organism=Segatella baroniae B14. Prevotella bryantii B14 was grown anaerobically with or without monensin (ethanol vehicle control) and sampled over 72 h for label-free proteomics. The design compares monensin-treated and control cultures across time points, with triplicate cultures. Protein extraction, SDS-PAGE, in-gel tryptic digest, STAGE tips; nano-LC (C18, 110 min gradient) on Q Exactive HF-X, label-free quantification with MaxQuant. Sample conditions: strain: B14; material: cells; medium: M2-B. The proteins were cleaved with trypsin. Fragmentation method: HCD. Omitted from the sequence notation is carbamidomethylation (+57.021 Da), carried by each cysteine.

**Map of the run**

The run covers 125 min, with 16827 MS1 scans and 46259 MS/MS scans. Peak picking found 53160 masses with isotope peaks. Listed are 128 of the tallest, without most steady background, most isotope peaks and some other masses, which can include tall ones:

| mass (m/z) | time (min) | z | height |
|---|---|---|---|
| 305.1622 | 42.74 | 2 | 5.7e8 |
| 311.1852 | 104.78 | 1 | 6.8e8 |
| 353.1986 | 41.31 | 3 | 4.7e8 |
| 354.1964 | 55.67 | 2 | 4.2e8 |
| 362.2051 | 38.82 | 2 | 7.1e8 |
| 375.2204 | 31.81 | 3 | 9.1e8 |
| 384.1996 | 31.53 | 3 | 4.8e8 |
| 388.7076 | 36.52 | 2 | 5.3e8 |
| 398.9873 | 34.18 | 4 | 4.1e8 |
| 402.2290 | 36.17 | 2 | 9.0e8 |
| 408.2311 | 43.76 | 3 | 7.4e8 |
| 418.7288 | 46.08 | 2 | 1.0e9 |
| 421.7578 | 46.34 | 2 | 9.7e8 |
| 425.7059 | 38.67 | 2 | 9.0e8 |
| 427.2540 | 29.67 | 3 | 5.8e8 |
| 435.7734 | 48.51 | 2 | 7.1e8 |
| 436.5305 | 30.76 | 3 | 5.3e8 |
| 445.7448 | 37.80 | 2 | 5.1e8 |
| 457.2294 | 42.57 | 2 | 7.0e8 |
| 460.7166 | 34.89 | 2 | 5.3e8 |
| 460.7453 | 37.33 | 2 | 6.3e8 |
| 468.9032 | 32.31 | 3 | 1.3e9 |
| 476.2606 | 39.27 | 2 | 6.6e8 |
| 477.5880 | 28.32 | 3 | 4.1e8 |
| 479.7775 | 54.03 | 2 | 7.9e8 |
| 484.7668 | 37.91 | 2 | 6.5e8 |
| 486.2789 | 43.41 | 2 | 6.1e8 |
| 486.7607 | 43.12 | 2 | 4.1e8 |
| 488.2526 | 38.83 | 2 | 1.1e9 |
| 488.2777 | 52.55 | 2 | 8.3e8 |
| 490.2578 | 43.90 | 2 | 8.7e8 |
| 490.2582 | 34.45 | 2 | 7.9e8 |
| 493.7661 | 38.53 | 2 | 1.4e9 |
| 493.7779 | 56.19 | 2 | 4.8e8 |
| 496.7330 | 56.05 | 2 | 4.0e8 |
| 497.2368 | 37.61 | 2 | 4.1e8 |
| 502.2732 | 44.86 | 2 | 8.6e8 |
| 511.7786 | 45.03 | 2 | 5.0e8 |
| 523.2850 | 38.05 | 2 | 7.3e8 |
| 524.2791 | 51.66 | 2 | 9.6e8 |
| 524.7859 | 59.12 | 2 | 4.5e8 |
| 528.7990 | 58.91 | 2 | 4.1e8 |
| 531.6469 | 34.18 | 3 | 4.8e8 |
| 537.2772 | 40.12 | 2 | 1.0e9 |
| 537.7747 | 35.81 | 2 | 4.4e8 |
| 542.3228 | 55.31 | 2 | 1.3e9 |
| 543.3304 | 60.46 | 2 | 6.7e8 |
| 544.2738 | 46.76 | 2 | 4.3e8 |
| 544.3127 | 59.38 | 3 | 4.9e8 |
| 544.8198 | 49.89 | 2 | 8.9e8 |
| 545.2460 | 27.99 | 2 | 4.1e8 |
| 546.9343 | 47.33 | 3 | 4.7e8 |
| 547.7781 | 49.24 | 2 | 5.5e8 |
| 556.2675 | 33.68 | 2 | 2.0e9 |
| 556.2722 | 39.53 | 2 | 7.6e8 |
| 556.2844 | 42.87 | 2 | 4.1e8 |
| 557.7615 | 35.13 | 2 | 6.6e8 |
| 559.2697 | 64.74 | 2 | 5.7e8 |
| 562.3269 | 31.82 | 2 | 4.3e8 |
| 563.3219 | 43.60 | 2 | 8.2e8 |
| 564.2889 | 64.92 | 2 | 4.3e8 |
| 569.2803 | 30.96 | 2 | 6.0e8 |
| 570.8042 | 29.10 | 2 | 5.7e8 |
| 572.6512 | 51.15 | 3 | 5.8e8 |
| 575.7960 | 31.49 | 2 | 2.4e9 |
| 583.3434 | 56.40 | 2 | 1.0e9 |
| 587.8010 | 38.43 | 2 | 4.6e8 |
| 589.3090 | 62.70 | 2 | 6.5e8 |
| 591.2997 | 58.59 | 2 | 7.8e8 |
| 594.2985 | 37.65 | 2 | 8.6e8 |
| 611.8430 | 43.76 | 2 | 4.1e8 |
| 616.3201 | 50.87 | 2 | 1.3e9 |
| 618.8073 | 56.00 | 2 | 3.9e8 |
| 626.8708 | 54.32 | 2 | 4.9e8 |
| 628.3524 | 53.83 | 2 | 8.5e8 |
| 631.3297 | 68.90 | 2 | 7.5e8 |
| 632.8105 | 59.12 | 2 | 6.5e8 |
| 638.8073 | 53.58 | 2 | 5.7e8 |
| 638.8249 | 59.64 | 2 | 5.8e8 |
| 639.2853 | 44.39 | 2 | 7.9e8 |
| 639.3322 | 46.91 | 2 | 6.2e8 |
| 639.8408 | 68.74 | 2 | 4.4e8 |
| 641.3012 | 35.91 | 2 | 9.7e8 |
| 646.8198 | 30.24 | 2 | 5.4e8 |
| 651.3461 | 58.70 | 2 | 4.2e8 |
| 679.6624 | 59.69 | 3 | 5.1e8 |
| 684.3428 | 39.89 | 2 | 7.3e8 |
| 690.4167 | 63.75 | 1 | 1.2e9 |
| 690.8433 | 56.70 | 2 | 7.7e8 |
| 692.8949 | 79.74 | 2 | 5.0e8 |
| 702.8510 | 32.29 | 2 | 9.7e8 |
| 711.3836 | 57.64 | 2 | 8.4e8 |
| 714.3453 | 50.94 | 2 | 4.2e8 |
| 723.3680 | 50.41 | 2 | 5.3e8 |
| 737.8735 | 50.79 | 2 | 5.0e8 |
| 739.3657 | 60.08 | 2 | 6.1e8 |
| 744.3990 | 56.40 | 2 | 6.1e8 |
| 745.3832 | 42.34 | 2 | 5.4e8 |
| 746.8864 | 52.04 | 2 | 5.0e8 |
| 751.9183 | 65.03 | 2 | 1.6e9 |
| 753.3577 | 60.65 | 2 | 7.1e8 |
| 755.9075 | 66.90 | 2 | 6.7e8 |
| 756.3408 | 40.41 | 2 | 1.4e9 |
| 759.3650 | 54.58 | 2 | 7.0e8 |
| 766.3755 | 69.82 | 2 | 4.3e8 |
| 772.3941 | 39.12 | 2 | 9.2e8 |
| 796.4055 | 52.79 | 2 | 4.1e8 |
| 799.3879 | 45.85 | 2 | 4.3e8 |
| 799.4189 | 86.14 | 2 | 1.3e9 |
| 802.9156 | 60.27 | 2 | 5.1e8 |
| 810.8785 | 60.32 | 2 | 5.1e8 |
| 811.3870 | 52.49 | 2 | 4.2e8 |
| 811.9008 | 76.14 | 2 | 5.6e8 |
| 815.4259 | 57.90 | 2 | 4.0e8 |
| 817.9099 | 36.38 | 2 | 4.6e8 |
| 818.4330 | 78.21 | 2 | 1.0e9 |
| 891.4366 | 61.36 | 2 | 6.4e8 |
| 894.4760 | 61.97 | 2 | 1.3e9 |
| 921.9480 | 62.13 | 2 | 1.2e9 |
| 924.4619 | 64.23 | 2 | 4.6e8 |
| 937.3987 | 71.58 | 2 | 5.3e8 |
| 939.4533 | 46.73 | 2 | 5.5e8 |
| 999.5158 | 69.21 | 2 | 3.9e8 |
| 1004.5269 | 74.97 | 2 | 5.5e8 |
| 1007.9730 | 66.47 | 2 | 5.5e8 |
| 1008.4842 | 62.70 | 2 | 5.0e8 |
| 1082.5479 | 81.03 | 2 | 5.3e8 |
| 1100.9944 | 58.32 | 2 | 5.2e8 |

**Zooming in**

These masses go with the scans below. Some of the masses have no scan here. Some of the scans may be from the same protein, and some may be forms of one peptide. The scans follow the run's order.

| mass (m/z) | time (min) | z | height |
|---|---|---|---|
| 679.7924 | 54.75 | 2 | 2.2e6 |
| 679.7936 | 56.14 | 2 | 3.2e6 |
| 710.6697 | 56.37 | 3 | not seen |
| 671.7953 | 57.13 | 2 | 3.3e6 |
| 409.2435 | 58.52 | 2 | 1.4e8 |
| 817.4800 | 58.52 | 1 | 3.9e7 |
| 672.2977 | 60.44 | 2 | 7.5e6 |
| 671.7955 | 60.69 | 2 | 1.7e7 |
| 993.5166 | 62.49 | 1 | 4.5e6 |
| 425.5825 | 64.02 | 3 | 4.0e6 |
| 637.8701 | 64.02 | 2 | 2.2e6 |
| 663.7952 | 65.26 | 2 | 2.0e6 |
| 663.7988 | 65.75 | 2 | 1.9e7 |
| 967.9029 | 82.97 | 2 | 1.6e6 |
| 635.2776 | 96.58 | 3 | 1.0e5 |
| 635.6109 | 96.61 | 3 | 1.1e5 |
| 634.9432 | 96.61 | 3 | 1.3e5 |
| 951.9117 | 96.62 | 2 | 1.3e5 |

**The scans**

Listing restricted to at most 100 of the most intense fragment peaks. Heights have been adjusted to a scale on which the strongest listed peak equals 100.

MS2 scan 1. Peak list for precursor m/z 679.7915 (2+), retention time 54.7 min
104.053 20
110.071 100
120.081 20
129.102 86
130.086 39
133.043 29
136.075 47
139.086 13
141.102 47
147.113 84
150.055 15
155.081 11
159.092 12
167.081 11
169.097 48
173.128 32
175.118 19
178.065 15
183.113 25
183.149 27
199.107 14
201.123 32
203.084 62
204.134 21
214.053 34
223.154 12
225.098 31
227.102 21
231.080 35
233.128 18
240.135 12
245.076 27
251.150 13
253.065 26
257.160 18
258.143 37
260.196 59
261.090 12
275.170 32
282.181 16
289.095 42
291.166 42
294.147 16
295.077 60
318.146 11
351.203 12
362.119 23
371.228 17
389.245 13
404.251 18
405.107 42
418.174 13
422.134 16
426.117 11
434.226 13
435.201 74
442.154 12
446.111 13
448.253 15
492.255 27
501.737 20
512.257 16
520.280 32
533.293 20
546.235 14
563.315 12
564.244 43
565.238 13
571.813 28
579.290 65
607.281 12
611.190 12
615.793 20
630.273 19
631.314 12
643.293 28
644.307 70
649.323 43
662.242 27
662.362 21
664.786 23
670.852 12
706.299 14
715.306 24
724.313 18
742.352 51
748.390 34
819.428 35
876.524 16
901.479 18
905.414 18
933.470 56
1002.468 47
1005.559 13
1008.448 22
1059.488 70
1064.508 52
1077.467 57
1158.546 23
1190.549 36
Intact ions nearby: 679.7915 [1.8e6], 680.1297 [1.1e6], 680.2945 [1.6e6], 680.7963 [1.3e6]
Matches:
  M[Oxidation]M[Oxidation]MNAVEMELK (99%)
Protein: Peptidase, M16 family (PBR_1208, D8DZ96, Segatella baroniae)
Fragment matches:
imm M	104.053
y(1)-H2O+	129.102
y(1)-NH3+	130.086
y(1)+	147.113
b(2)-CH4SO+	231.080
y(2)+	260.196
b(2)+	295.077
b(3)-CH4SO+	362.119
y(3)-H2O+	371.228
b(3)+	426.117
y(4)+	520.280
y(5)-H2O+	631.314
y(5)+	649.323
y(6)+	748.390
y(7)+	819.428
y(8)+	933.470
y(9)+	1064.508

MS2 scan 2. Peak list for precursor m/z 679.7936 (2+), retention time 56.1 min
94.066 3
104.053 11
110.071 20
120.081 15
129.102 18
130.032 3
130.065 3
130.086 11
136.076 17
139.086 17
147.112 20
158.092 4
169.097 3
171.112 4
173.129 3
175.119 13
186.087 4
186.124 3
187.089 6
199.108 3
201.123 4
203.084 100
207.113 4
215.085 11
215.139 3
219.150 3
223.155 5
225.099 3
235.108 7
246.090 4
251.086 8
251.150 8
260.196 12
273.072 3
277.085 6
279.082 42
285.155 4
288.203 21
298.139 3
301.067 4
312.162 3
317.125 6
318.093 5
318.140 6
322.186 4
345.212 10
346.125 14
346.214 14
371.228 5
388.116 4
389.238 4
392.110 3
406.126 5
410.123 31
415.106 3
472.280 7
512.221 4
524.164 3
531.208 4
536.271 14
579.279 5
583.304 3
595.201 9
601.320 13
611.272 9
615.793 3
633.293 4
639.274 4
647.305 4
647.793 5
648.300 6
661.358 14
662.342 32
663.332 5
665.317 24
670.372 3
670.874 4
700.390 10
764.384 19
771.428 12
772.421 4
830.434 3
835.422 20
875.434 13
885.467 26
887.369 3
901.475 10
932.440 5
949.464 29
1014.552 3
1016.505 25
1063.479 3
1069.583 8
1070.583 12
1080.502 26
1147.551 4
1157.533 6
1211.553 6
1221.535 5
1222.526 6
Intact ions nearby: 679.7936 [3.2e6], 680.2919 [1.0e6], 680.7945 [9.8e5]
Matches:
  M[Oxidation]MMNAVEM[Oxidation]ELK (90%)
  MM[Oxidation]MNAVEM[Oxidation]ELK (10%)
Protein: Peptidase, M16 family (PBR_1208, D8DZ96, Segatella baroniae)
Fragment matches (first sequence):
imm M	104.053
y(1)-H2O+	129.102
y(1)-NH3+	130.086
y(1)+	147.112
b(2)-CH4SO+	215.085
a(2)+	251.086
y(2)+	260.196
b(2)+	279.082
int. NAV	285.155
int. MNA	317.125
b(3)-CH4SO+	346.125
y(3)-H2O+	371.228
int. EM[Oxidation]E-H2O	388.116
y(3)+	389.238
b(3)-H2O+	392.110
int. EM[Oxidation]E	406.126
b(3)+	410.123
b(4)+	524.164
b(5)-CH4SO+	531.208
y(4)+	536.271
b(5)+	595.201
y(5)-CH4SO+	601.320
y(5)-H2O+	647.305
precursor-CH4SO++	647.793
precursor-CH4SO++ isotope	648.300
y(5)+	665.317
y(6)-CH4SO+	700.390
y(6)+	764.384
y(7)-CH4SO+	771.428
y(7)+	835.422
y(8)-CH4SO+	885.467
y(8)-NH3+	932.440
y(8)+	949.464
y(9)-CH4SO+	1016.505
y(9)-NH3+	1063.479
y(9)+	1080.502
y(10)-CH4SO+	1147.551
y(10)+	1211.553

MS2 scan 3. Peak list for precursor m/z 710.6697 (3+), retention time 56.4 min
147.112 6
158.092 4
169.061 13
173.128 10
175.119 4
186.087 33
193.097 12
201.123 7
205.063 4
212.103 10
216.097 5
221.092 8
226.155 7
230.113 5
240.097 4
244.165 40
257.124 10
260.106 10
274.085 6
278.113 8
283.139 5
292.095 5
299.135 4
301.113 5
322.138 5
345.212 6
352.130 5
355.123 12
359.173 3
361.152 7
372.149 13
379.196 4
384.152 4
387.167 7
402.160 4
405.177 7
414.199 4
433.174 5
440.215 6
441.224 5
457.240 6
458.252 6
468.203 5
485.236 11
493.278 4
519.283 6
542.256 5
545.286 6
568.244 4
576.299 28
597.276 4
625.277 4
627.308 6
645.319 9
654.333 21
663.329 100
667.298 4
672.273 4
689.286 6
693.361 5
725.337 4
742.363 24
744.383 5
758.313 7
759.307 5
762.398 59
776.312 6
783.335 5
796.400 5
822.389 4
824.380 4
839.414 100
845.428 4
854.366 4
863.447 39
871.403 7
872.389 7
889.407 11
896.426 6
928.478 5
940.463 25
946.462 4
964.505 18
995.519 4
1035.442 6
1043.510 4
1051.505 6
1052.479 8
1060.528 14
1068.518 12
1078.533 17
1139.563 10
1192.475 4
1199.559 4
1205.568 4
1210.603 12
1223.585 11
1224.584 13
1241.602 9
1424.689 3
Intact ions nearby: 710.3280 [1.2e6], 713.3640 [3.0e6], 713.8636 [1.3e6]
Matches:
  ANADLGM[Oxidation]SLYNTTVSGSSTPK (99%)
Protein: Peptidase, M16 family (PBR_1208, D8DZ96, Segatella baroniae)
Fragment matches:
y(1)+	147.112
a(2)+	158.092
b(2)-NH3+	169.061
int. SL-CO	173.128
b(2)+	186.087
int. SL	201.123
int. GM[Oxidation]	205.063
int. NT	216.097
y(2)-H2O+	226.155
b(3)-NH3+	240.097
y(2)+	244.165
b(3)+	257.124
int. GM[Oxidation]S-H2O	274.085
int. YN	278.113
int. GM[Oxidation]S	292.095
int. NAD	301.113
y(3)+	345.212
b(4)-NH3+	355.123
b(4)+	372.149
int. LGM[Oxidation]S	405.177
int. NADL	414.199
int. DLGM[Oxidation]	433.174
a(5)+	457.240
b(5)-NH3+	468.203
b(5)+	485.236
y(5)+	519.283
b(6)+	542.256
y(6)+	576.299
y(7)-H2O+	645.319
y(7)+	663.329
b(7)-NH3+	672.273
b(7)+	689.286
y(8)-H2O+	744.383
b(8)-H2O+	758.313
b(8)-NH3+	759.307
y(8)+	762.398
b(8)+	776.312
y(9)-H2O+	845.428
y(9)+	863.447
b(9)-H2O+	871.403
b(9)-NH3+	872.389
b(9)+	889.407
y(10)+	964.505
b(10)-NH3+	1035.442
b(10)+	1052.479
y(11)-H2O+	1060.528
y(11)+	1078.533
y(12)-H2O+	1223.585
y(12)-NH3+	1224.584
y(12)+	1241.602
y(14)-NH3+	1424.689
Looks chimeric with: IPAGSSNYTLLER, charge 2, m/z 710.87; its peaks: y(1)+ 175.119, b(7)+ 627.308, y(8)+ 995.519, y(10)+ 1139.563, y(11)+ 1210.603

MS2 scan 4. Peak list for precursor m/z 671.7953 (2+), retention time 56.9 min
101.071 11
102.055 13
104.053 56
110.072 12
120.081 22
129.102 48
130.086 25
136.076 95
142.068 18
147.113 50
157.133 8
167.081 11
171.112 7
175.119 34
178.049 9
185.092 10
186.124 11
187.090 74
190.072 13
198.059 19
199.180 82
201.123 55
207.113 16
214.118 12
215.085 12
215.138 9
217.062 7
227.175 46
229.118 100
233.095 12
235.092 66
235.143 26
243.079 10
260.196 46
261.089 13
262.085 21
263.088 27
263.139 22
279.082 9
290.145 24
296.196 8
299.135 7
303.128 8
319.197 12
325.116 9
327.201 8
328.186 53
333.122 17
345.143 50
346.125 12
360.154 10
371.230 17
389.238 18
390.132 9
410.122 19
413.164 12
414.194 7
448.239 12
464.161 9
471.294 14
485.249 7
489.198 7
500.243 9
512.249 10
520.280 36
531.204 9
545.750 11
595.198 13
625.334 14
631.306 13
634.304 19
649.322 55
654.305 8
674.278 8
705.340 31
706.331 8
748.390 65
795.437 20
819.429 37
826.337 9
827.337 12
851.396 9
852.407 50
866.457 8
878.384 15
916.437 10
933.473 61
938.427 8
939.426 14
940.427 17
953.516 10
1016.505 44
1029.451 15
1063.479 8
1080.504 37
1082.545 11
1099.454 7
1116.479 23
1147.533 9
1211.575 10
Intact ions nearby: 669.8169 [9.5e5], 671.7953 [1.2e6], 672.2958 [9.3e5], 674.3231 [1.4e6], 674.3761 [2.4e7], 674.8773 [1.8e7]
Against scan 1, the neutral mass is about 15.99 Da lighter. Shared peaks include that scan's y(1)+, y(2)+, y(4)+, y(5)+, y(6)+, y(7)+ and y(8)+. Moved by the same mass: scan 1's b(3)+ to 410.122.
Matches:
  MMM[Oxidation]NAVEMELK (99%)
Protein: Peptidase, M16 family (PBR_1208, D8DZ96, Segatella baroniae)
Fragment matches:
imm E	102.055
imm M	104.053
y(1)-H2O+	129.102
y(1)-NH3+	130.086
y(1)+	147.113
a(2)+	235.092
y(2)+	260.196
b(2)+	263.088
int. M[Oxidation]NA	333.122
b(3)-CH4SO+	346.125
y(3)-H2O+	371.230
y(3)+	389.238
int. EME	390.132
b(3)+	410.122
int. MM[Oxidation]NA	464.161
int. VEME	489.198
y(4)+	520.280
b(5)-CH4SO+	531.204
b(5)+	595.198
y(5)-H2O+	631.306
y(5)+	649.322
y(6)+	748.390
y(7)+	819.429
y(8)-NH3+	916.437
y(8)+	933.473
y(9)-CH4SO+	1016.505
y(9)-NH3+	1063.479
y(9)+	1080.504

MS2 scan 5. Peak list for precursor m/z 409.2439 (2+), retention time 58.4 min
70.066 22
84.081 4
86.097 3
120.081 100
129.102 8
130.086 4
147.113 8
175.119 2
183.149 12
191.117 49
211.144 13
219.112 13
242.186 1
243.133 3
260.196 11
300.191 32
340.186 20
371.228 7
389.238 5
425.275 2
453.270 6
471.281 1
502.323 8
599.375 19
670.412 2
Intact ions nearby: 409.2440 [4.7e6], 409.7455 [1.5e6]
Matches:
  FAPLELK (99%)
Protein: Peptidase, M16 family (PBR_1208, D8DZ96, Segatella baroniae)
Fragment matches:
imm P	70.066
imm K-NH3	84.081
imm L/I	86.097
imm F	120.081
y(1)-H2O+	129.102
y(1)-NH3+	130.086
y(1)+	147.113
int. PL-CO	183.149
a(2)+	191.117
int. PL	211.144
b(2)+	219.112
y(2)-H2O+	242.186
int. LE	243.133
y(2)+	260.196
y(5)++	300.191
int. PLE	340.186
y(3)-H2O+	371.228
y(3)+	389.238
int. PLEL	453.270
y(4)+	502.323
y(5)+	599.375
y(6)+	670.412

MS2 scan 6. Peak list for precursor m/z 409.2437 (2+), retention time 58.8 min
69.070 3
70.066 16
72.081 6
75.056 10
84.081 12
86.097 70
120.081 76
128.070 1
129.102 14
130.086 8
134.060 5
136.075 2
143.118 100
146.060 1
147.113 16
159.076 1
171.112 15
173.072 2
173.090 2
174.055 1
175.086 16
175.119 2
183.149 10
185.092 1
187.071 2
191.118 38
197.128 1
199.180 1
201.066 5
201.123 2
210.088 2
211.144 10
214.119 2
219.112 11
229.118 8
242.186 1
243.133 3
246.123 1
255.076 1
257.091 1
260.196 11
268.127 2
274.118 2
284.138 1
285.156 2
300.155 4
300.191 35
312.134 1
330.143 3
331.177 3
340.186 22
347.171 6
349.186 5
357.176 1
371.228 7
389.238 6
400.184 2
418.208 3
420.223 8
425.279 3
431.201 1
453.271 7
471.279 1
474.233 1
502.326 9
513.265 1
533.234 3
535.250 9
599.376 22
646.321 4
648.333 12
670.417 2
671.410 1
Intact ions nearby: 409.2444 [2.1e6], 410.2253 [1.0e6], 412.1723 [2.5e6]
Same precursor as scan 5 and at about the same time. Recurring here: scan 5's b(2)+, y(1)+, y(2)+, y(3)+, y(4)+, y(5)+, y(5)++ and y(6)+.
Matches:
  FAPLELK (99%)
Protein: Peptidase, M16 family (PBR_1208, D8DZ96, Segatella baroniae)
Fragment matches:
imm P	70.066
imm K-NH3	84.081
imm L/I	86.097
imm F	120.081
y(1)-H2O+	129.102
y(1)-NH3+	130.086
y(1)+	147.113
int. PL-CO	183.149
a(2)+	191.118
int. PL	211.144
b(2)+	219.112
y(2)-H2O+	242.186
int. LE	243.133
y(2)+	260.196
y(5)++	300.191
int. PLE	340.186
y(3)-H2O+	371.228
y(3)+	389.238
int. PLEL	453.271
y(4)+	502.326
y(5)+	599.376
y(6)+	670.417

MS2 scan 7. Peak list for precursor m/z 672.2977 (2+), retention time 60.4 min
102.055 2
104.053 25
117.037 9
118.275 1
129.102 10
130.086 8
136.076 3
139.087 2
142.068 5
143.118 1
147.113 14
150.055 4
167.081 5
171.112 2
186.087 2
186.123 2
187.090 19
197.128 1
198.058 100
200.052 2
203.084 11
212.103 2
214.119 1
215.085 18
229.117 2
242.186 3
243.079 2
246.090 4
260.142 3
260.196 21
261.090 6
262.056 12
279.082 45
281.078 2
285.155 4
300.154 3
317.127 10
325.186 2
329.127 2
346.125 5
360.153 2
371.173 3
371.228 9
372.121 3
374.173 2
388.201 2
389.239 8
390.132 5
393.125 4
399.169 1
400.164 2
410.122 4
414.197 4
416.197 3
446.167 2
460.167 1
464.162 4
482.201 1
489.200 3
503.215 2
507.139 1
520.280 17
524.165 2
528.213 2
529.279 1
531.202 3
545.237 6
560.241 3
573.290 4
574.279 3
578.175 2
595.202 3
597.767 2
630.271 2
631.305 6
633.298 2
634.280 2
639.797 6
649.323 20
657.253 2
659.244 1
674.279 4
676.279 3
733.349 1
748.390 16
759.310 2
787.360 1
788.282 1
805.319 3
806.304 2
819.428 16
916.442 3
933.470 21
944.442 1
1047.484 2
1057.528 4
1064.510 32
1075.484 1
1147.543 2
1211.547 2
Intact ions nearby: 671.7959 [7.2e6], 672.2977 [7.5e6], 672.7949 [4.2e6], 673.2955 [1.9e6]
Matches:
  MM[Oxidation]MNAVEMELK at M+1 (95%)
Protein: Peptidase, M16 family (PBR_1208, D8DZ96, Segatella baroniae)
Fragment matches:
imm E	102.055
imm M	104.053
y(1)-H2O+	129.102
y(1)-NH3+	130.086
int. AV-CO	143.118
y(1)+	147.113
int. AV	171.112
int. NA	186.087
b(2)-CH4SO+	215.085
int. VE	229.117
y(2)-H2O+	242.186
int. EM-H2O	243.079
int. MN	246.090
y(2)+	260.196
int. EM	261.090
b(2)+	279.082
int. NAV	285.155
int. AVE	300.154
int. MNA	317.127
b(3)-CH4SO+	346.125
y(3)-H2O+	371.228
int. EME-H2O	372.121
int. MEL	374.173
y(3)+	389.239
int. EME	390.132
int. M[Oxidation]MN	393.125
b(3)+	410.122
int. NAVE	414.197
int. MNAV	416.197
b(4)-CH4SO+	460.167
int. M[Oxidation]MNA	464.162
int. VEME	489.200
int. EMEL	503.215
b(4)-NH3+	507.139
y(4)+	520.280
b(4)+	524.165
b(5)-CH4SO+	531.202
b(5)-NH3+	578.175
b(5)+	595.202
y(10)-NH3++	597.767
b(6)-CH4SO+	630.271
y(5)-H2O+	631.305
precursor-CH4SO++	639.797
y(5)+	649.323
y(6)+	748.390
y(7)+	819.428
y(8)-NH3+	916.442
y(8)+	933.470
y(9)-NH3+	1047.484
y(9)+	1064.510
y(10)-CH4SO+	1147.543
y(10)+	1211.547

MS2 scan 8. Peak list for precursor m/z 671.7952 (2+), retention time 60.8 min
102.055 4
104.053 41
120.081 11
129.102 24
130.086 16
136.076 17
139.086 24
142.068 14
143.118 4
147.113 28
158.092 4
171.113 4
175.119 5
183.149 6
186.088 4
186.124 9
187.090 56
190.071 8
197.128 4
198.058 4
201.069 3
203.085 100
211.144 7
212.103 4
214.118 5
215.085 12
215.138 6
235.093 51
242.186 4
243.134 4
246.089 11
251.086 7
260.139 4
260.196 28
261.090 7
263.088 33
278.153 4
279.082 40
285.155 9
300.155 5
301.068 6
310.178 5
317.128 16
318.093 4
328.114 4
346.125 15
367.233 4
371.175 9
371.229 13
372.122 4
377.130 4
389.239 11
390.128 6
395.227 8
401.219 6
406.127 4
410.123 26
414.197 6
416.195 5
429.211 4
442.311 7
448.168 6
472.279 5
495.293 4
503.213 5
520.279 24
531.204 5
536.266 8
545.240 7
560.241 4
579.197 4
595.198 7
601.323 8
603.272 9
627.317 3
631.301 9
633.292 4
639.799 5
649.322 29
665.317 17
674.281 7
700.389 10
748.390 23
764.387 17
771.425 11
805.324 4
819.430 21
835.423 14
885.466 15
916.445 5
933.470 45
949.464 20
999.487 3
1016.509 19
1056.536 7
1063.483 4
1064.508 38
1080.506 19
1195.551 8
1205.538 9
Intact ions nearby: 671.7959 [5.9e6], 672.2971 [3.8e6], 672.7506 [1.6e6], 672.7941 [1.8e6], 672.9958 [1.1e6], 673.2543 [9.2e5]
The same precursor as scan 4, but 4 min later. A modification may sit on another residue here, which would move the fragments between the two sites. The peaks in common include scan 4's y(1)+, y(2)+, y(3)+, y(4)+, y(5)+, y(6)+, y(7)+ and y(8)+.
Matches:
  M[Oxidation]MMNAVEMELK (85%)
  MMM[Oxidation]NAVEMELK (5%)
Protein: Peptidase, M16 family (PBR_1208, D8DZ96, Segatella baroniae)
Fragment matches (first sequence):
imm E	102.055
imm M	104.053
y(1)-H2O+	129.102
y(1)-NH3+	130.086
y(1)+	147.113
b(2)-CH4SO+	215.085
y(2)-H2O+	242.186
a(2)+	251.086
y(2)+	260.196
b(2)+	279.082
int. NAV	285.155
int. AVE	300.155
int. MNA	317.128
b(3)-CH4SO+	346.125
y(3)-H2O+	371.229
int. MMN	377.130
y(3)+	389.239
b(3)+	410.123
int. NAVE	414.197
int. MNAV	416.195
int. MMNA	448.168
int. EMEL	503.213
y(4)+	520.279
b(5)-CH4SO+	531.204
b(5)+	595.198
precursor-CH4SO++	639.799
y(5)+	649.322
y(6)+	748.390
y(7)+	819.430
y(8)-NH3+	916.445
y(8)+	933.470
y(9)+	1064.508
y(10)+	1195.551

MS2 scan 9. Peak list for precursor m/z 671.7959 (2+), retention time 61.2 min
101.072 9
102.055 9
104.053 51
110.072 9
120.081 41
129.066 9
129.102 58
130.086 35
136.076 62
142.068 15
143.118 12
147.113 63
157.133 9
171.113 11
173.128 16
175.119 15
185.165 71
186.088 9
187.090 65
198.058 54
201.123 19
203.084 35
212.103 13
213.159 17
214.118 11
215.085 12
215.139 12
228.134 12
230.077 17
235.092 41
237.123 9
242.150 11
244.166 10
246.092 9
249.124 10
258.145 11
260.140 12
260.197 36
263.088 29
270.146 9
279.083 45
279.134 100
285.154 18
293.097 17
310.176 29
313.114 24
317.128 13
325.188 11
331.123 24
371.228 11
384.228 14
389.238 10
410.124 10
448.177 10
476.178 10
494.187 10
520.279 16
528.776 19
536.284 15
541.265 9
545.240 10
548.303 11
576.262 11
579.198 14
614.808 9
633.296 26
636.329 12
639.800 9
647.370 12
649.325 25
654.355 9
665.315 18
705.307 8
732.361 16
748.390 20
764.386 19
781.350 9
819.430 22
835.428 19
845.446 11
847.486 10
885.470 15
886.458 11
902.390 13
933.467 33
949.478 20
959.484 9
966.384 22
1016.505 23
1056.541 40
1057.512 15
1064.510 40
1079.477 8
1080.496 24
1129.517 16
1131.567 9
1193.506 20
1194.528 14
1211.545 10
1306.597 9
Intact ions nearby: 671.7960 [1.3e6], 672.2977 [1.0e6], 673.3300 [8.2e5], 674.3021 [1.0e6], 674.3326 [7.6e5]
Same precursor as scan 4, but 4 min later. A modification may sit on another residue here, which would move the fragments between the two sites. Recurring here: that scan's y(1)+, y(2)+, y(3)+, y(4)+, y(5)+, y(6)+, y(7)+ and y(8)+.
Matches:
  MM[Oxidation]MNAVEMELK (80%)
  M[Oxidation]MMNAVEMELK (15%)
  MMM[Oxidation]NAVEMELK (5%)
Protein: Peptidase, M16 family (PBR_1208, D8DZ96, Segatella baroniae)
Fragment matches (first sequence):
imm E	102.055
imm M	104.053
y(1)-H2O+	129.102
y(1)-NH3+	130.086
y(1)+	147.113
b(2)-CH4SO+	215.085
y(2)+	260.197
b(2)+	279.083
int. NAV	285.154
int. MNA	317.128
y(3)-H2O+	371.228
y(3)+	389.238
b(3)+	410.124
y(4)+	520.279
precursor-CH4SO++	639.800
y(5)+	649.325
y(6)+	748.390
y(7)+	819.430
y(8)+	933.467
y(9)+	1064.510
y(10)-NH3+	1194.528
y(10)+	1211.545

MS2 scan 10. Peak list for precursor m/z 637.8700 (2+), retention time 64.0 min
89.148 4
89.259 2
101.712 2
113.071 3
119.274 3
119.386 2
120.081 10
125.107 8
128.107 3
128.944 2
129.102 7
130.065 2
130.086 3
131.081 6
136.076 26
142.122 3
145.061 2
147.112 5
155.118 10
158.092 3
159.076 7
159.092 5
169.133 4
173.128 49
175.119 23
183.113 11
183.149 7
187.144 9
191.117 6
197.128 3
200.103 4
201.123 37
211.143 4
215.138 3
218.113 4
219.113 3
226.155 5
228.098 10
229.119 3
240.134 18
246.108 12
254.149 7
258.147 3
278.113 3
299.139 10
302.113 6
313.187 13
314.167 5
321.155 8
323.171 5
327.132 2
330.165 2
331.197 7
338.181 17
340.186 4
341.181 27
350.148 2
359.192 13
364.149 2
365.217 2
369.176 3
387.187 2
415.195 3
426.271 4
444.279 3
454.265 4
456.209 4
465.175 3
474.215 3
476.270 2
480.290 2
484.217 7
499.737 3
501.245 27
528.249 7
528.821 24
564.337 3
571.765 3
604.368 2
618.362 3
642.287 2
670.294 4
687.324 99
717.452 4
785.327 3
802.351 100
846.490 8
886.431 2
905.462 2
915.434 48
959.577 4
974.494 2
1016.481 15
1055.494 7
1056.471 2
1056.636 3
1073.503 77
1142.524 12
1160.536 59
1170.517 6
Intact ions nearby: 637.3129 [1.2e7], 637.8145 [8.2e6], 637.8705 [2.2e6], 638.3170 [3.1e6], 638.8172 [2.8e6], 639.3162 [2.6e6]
Relative to scan 5, the neutral mass is about 457.25 Da heavier. Shared peaks include scan 5's b(2)+ and y(1)+. Moved by the same mass, divided by the ion's charge: scan 5's y(2)+ to 717.452 (y(6)+ here), y(3)+ to 846.490 (y(7)+ here), y(4)+ to 959.577 (y(8)+ here), y(5)+ to 1056.636 (y(9)+ here), y(5)++ to 528.821 (y(9)++ here).
Matches:
  FAPLELKDLTK (90%)
Protein: Peptidase, M16 family (PBR_1208, D8DZ96, Segatella baroniae)
Fragment matches:
imm F	120.081
y(1)-H2O+	129.102
y(1)-NH3+	130.086
y(1)+	147.112
a(2)+	191.117
b(2)+	219.113
y(4)+	476.270
y(8)++	480.290
y(9)++	528.821
y(10)++	564.337
y(5)+	604.368
y(6)+	717.452
y(7)+	846.490
y(8)+	959.577
y(9)+	1056.636
Looks chimeric with: LSGTIDWYYR, charge 2, m/z 637.31; its peaks: y(1)+ 175.119, b(2)+ 201.123, b(3)+ 258.147, y(2)+ 338.181, b(4)+ 359.192, y(3)+ 501.245, y(4)+ 687.324, y(5)+ 802.351, y(6)+ 915.434, y(7)+ 1016.481, y(8)+ 1073.503, y(9)+ 1160.536

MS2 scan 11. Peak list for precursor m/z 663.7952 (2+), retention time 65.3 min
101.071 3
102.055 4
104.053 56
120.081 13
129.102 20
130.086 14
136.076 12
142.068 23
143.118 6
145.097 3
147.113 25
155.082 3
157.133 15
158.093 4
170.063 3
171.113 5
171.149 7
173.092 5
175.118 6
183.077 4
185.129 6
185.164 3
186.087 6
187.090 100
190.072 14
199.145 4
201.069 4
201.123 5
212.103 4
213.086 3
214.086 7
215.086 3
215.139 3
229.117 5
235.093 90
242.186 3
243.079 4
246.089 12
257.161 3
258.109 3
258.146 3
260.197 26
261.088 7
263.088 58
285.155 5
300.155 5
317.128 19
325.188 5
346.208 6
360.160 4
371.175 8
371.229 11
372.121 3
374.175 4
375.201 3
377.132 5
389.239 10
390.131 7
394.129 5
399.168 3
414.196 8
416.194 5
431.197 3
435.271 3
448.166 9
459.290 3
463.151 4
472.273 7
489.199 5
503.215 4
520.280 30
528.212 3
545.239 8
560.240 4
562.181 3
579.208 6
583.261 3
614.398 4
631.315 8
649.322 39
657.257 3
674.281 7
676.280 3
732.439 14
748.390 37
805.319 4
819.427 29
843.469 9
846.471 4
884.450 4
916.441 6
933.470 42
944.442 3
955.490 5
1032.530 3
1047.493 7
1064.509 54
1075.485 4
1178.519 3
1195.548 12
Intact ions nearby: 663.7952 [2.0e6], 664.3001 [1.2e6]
Against scan 8, this peptide measures about 16.00 Da lighter. Shared peaks include scan 8's y(3)+, y(4)+, y(5)+, y(6)+, y(7)+, y(8)+, y(9)+ and y(10)+. Shifted by that mass: scan 8's b(2)+ to 263.088, b(3)+ to 394.129, b(5)+ to 579.208.
Matches:
  MMMNAVEMELK (90%)
Protein: Peptidase, M16 family (PBR_1208, D8DZ96, Segatella baroniae)
Fragment matches:
imm E	102.055
imm M	104.053
y(1)-H2O+	129.102
y(1)-NH3+	130.086
int. AV-CO	143.118
y(1)+	147.113
int. NA-CO	158.093
int. AV	171.113
int. NA	186.087
int. VE-CO	201.123
int. VE	229.117
a(2)+	235.093
y(2)-H2O+	242.186
int. EM-H2O	243.079
int. MN	246.089
y(2)+	260.197
int. EM	261.088
b(2)+	263.088
int. NAV	285.155
int. AVE	300.155
int. MNA	317.128
int. VEM	360.160
y(3)-H2O+	371.229
int. EME-H2O	372.121
int. MEL	374.175
int. MMN	377.132
y(3)+	389.239
int. EME	390.131
b(3)+	394.129
int. NAVE	414.196
int. MNAV	416.194
int. AVEM	431.197
int. MMNA	448.166
int. VEME	489.199
int. EMEL	503.215
y(4)+	520.280
b(5)-NH3+	562.181
b(5)+	579.208
y(5)-H2O+	631.315
y(5)+	649.322
y(6)+	748.390
y(7)+	819.427
y(8)-NH3+	916.441
y(8)+	933.470
y(9)-NH3+	1047.493
y(9)+	1064.509
y(10)-NH3+	1178.519
y(10)+	1195.548

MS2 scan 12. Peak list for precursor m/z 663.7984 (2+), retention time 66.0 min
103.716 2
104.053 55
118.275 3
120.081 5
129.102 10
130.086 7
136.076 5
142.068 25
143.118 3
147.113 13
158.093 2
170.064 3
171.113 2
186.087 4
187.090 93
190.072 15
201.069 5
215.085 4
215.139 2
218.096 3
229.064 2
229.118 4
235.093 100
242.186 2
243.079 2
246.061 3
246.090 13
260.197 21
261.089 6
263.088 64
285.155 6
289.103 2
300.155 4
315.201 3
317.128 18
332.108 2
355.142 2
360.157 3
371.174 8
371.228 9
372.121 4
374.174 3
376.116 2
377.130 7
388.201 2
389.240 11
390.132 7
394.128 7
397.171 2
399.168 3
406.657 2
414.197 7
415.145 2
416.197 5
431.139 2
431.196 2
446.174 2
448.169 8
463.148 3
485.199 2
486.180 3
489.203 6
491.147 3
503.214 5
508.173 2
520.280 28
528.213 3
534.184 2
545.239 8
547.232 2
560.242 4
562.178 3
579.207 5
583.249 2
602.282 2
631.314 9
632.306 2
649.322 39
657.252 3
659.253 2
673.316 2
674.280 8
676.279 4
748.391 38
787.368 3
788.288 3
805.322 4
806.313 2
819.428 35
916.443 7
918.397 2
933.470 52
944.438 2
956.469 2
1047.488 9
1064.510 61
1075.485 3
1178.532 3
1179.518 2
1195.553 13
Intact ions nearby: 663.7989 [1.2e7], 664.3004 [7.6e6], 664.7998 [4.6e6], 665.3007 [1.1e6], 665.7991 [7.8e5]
The same precursor as scan 11. The peaks in common include that scan's y(3)+, y(4)+, y(5)+, y(6)+, y(7)+, y(8)+, y(9)+ and y(10)+.
Matches:
  MMMNAVEMELK (99%)
Protein: Peptidase, M16 family (PBR_1208, D8DZ96, Segatella baroniae)
Fragment matches:
imm M	104.053
y(1)-H2O+	129.102
y(1)-NH3+	130.086
int. AV-CO	143.118
y(1)+	147.113
int. NA-CO	158.093
int. AV	171.113
int. NA	186.087
int. MN-CO	218.096
int. VE	229.118
a(2)+	235.093
y(2)-H2O+	242.186
int. EM-H2O	243.079
int. MN	246.090
y(2)+	260.197
int. EM	261.089
b(2)+	263.088
int. NAV	285.155
int. AVE	300.155
int. MNA	317.128
int. VEM	360.157
y(3)-H2O+	371.228
int. EME-H2O	372.121
int. MEL	374.174
b(3)-H2O+	376.116
int. MMN	377.130
y(3)+	389.240
int. EME	390.132
b(3)+	394.128
int. NAVE	414.197
int. MNAV	416.197
int. AVEM	431.196
int. MMNA	448.169
int. VEME	489.203
b(4)-NH3+	491.147
int. EMEL	503.214
b(4)+	508.173
y(4)+	520.280
b(5)-NH3+	562.178
b(5)+	579.207
y(5)-H2O+	631.314
y(5)+	649.322
y(6)+	748.391
y(7)+	819.428
y(8)-NH3+	916.443
y(8)+	933.470
y(9)-NH3+	1047.488
y(9)+	1064.510
y(10)-NH3+	1178.532
y(10)+	1195.553

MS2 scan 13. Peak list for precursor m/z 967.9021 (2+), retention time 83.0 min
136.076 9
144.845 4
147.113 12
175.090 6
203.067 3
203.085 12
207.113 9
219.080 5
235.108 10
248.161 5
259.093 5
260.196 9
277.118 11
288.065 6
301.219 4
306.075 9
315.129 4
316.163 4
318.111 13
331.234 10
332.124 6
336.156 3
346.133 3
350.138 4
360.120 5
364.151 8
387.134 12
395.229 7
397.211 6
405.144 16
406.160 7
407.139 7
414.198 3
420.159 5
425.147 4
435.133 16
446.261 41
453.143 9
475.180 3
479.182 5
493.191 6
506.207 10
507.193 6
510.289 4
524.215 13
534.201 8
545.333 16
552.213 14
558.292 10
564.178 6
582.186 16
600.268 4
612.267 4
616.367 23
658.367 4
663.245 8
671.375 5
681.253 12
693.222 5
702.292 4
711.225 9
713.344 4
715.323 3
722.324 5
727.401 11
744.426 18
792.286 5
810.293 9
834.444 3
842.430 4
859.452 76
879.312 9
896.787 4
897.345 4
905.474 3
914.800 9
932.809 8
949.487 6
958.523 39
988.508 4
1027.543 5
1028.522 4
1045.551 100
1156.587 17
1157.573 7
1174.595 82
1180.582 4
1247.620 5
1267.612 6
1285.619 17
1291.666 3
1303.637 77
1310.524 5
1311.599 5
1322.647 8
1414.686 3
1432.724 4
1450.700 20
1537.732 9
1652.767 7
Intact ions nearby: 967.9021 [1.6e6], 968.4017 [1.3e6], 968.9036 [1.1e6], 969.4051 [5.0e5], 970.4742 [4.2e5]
Matches:
  DMETM[Oxidation]MQM[Oxidation]AYLYFTK (65%)
  DMETM[Oxidation]M[Oxidation]QMAYLYFTK (10%)
  DMETMM[Oxidation]QM[Oxidation]AYLYFTK (10%)
  something else (15%)
Protein: Peptidase, M16 family (PBR_1208, D8DZ96, Segatella baroniae)
Fragment matches (first sequence):
imm Y	136.076
y(1)+	147.113
a(2)+	219.080
y(2)+	248.161
y(3)+	395.229
y(4)+	558.292
y(5)+	671.375
y(6)+	834.444
y(7)+	905.474
y(8)-CH4SO+	988.508
y(10)+	1311.599

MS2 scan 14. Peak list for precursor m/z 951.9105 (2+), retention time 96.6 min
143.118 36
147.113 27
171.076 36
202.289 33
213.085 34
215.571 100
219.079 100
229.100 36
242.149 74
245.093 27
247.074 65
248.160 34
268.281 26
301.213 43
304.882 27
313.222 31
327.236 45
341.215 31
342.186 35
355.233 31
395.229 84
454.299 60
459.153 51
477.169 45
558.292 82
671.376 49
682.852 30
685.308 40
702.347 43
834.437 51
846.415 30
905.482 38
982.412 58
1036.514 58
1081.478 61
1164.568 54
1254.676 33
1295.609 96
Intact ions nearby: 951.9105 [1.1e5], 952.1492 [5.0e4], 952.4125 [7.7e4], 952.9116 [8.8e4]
Matches:
  DMETMMQMAYLYFTK (99%)
Protein: Peptidase, M16 family (PBR_1208, D8DZ96, Segatella baroniae)
Fragment matches:
y(1)+	147.113
a(2)+	219.079
b(2)+	247.074
y(2)+	248.160
y(3)+	395.229
b(4)-H2O+	459.153
b(4)+	477.169
y(4)+	558.292
y(5)+	671.376
y(6)+	834.437
y(7)+	905.482
y(8)+	1036.514
y(9)+	1164.568
y(10)+	1295.609

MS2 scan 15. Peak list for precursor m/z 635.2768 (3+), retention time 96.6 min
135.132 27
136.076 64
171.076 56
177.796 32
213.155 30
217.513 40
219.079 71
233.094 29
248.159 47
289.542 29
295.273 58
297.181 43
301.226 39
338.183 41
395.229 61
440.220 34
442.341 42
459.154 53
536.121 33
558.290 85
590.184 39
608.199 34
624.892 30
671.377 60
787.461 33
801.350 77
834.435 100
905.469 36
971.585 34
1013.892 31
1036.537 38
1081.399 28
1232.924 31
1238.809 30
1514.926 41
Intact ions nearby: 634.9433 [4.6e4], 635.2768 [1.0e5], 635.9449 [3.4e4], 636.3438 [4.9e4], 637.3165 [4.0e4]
Matches:
  DMETMMQMAYLYFTK at M+1 (99%)
Protein: Peptidase, M16 family (PBR_1208, D8DZ96, Segatella baroniae)
Fragment matches:
imm Y	136.076
a(2)+	219.079
int. TM	233.094
y(2)+	248.159
y(3)+	395.229
b(4)-H2O+	459.154
y(4)+	558.290
b(5)-H2O+	590.184
b(5)+	608.199
y(5)+	671.377
y(6)+	834.435
y(7)+	905.469
y(8)+	1036.537

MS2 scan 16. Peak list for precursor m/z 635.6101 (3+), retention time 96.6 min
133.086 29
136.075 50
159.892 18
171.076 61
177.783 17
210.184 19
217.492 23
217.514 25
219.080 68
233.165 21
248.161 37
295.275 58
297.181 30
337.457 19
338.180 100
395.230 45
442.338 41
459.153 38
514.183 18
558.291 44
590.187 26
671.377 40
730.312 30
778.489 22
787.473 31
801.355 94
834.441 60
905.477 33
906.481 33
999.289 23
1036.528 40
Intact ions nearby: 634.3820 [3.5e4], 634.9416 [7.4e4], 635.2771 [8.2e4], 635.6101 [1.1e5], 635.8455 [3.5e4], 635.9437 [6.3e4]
Matches:
  DMETMMQMAYLYFTK at M+2 (99%)
Protein: Peptidase, M16 family (PBR_1208, D8DZ96, Segatella baroniae)
Fragment matches:
imm Y	136.075
a(2)+	219.080
y(2)+	248.161
y(3)+	395.230
b(4)-H2O+	459.153
y(4)+	558.291
y(5)+	671.377
y(6)+	834.441
y(7)+	905.477
y(7)+ isotope	906.481

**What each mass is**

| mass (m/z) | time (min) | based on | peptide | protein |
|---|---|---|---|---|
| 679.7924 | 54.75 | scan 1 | M[Oxidation]M[Oxidation]MNAVEMELK | Peptidase, M16 family (D8DZ96) |
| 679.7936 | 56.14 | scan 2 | M[Oxidation]MMNAVEM[Oxidation]ELK (site uncertain) | Peptidase, M16 family (D8DZ96) |
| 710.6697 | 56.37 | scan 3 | ANADLGM[Oxidation]SLYNTTVSGSSTPK | Peptidase, M16 family (D8DZ96) |
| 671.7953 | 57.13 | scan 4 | MMM[Oxidation]NAVEMELK | Peptidase, M16 family (D8DZ96) |
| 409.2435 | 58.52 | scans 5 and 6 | FAPLELK | Peptidase, M16 family (D8DZ96) |
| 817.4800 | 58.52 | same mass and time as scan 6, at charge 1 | FAPLELK | Peptidase, M16 family (D8DZ96) |
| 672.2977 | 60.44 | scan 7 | MM[Oxidation]MNAVEMELK at M+1 | Peptidase, M16 family (D8DZ96) |
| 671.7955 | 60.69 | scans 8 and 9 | M[Oxidation]MMNAVEMELK (site uncertain) | Peptidase, M16 family (D8DZ96) |
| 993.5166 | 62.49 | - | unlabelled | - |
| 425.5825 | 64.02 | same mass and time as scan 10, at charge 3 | FAPLELKDLTK | Peptidase, M16 family (D8DZ96) |
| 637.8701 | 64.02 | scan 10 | FAPLELKDLTK | Peptidase, M16 family (D8DZ96) |
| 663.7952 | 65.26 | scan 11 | MMMNAVEMELK | Peptidase, M16 family (D8DZ96) |
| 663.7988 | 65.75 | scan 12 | MMMNAVEMELK | Peptidase, M16 family (D8DZ96) |
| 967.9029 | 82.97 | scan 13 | DMETM[Oxidation]MQM[Oxidation]AYLYFTK (site uncertain) | Peptidase, M16 family (D8DZ96) |
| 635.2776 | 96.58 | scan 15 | DMETMMQMAYLYFTK at M+1 | Peptidase, M16 family (D8DZ96) |
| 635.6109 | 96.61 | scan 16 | DMETMMQMAYLYFTK at M+2 | Peptidase, M16 family (D8DZ96) |
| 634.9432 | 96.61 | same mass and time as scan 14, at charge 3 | DMETMMQMAYLYFTK | Peptidase, M16 family (D8DZ96) |
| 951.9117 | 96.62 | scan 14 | DMETMMQMAYLYFTK | Peptidase, M16 family (D8DZ96) |

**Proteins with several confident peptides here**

- Scans 1, 2, 3, 4, 5, 6, 7, 8, 9, 10, 11, 12, 13, 14, 15 and 16: 5 peptides of Peptidase, M16 family (PBR_1208, D8DZ96, Segatella baroniae). These scans cover residues 601-636, 646-656 and 681-691 of its 942 residues.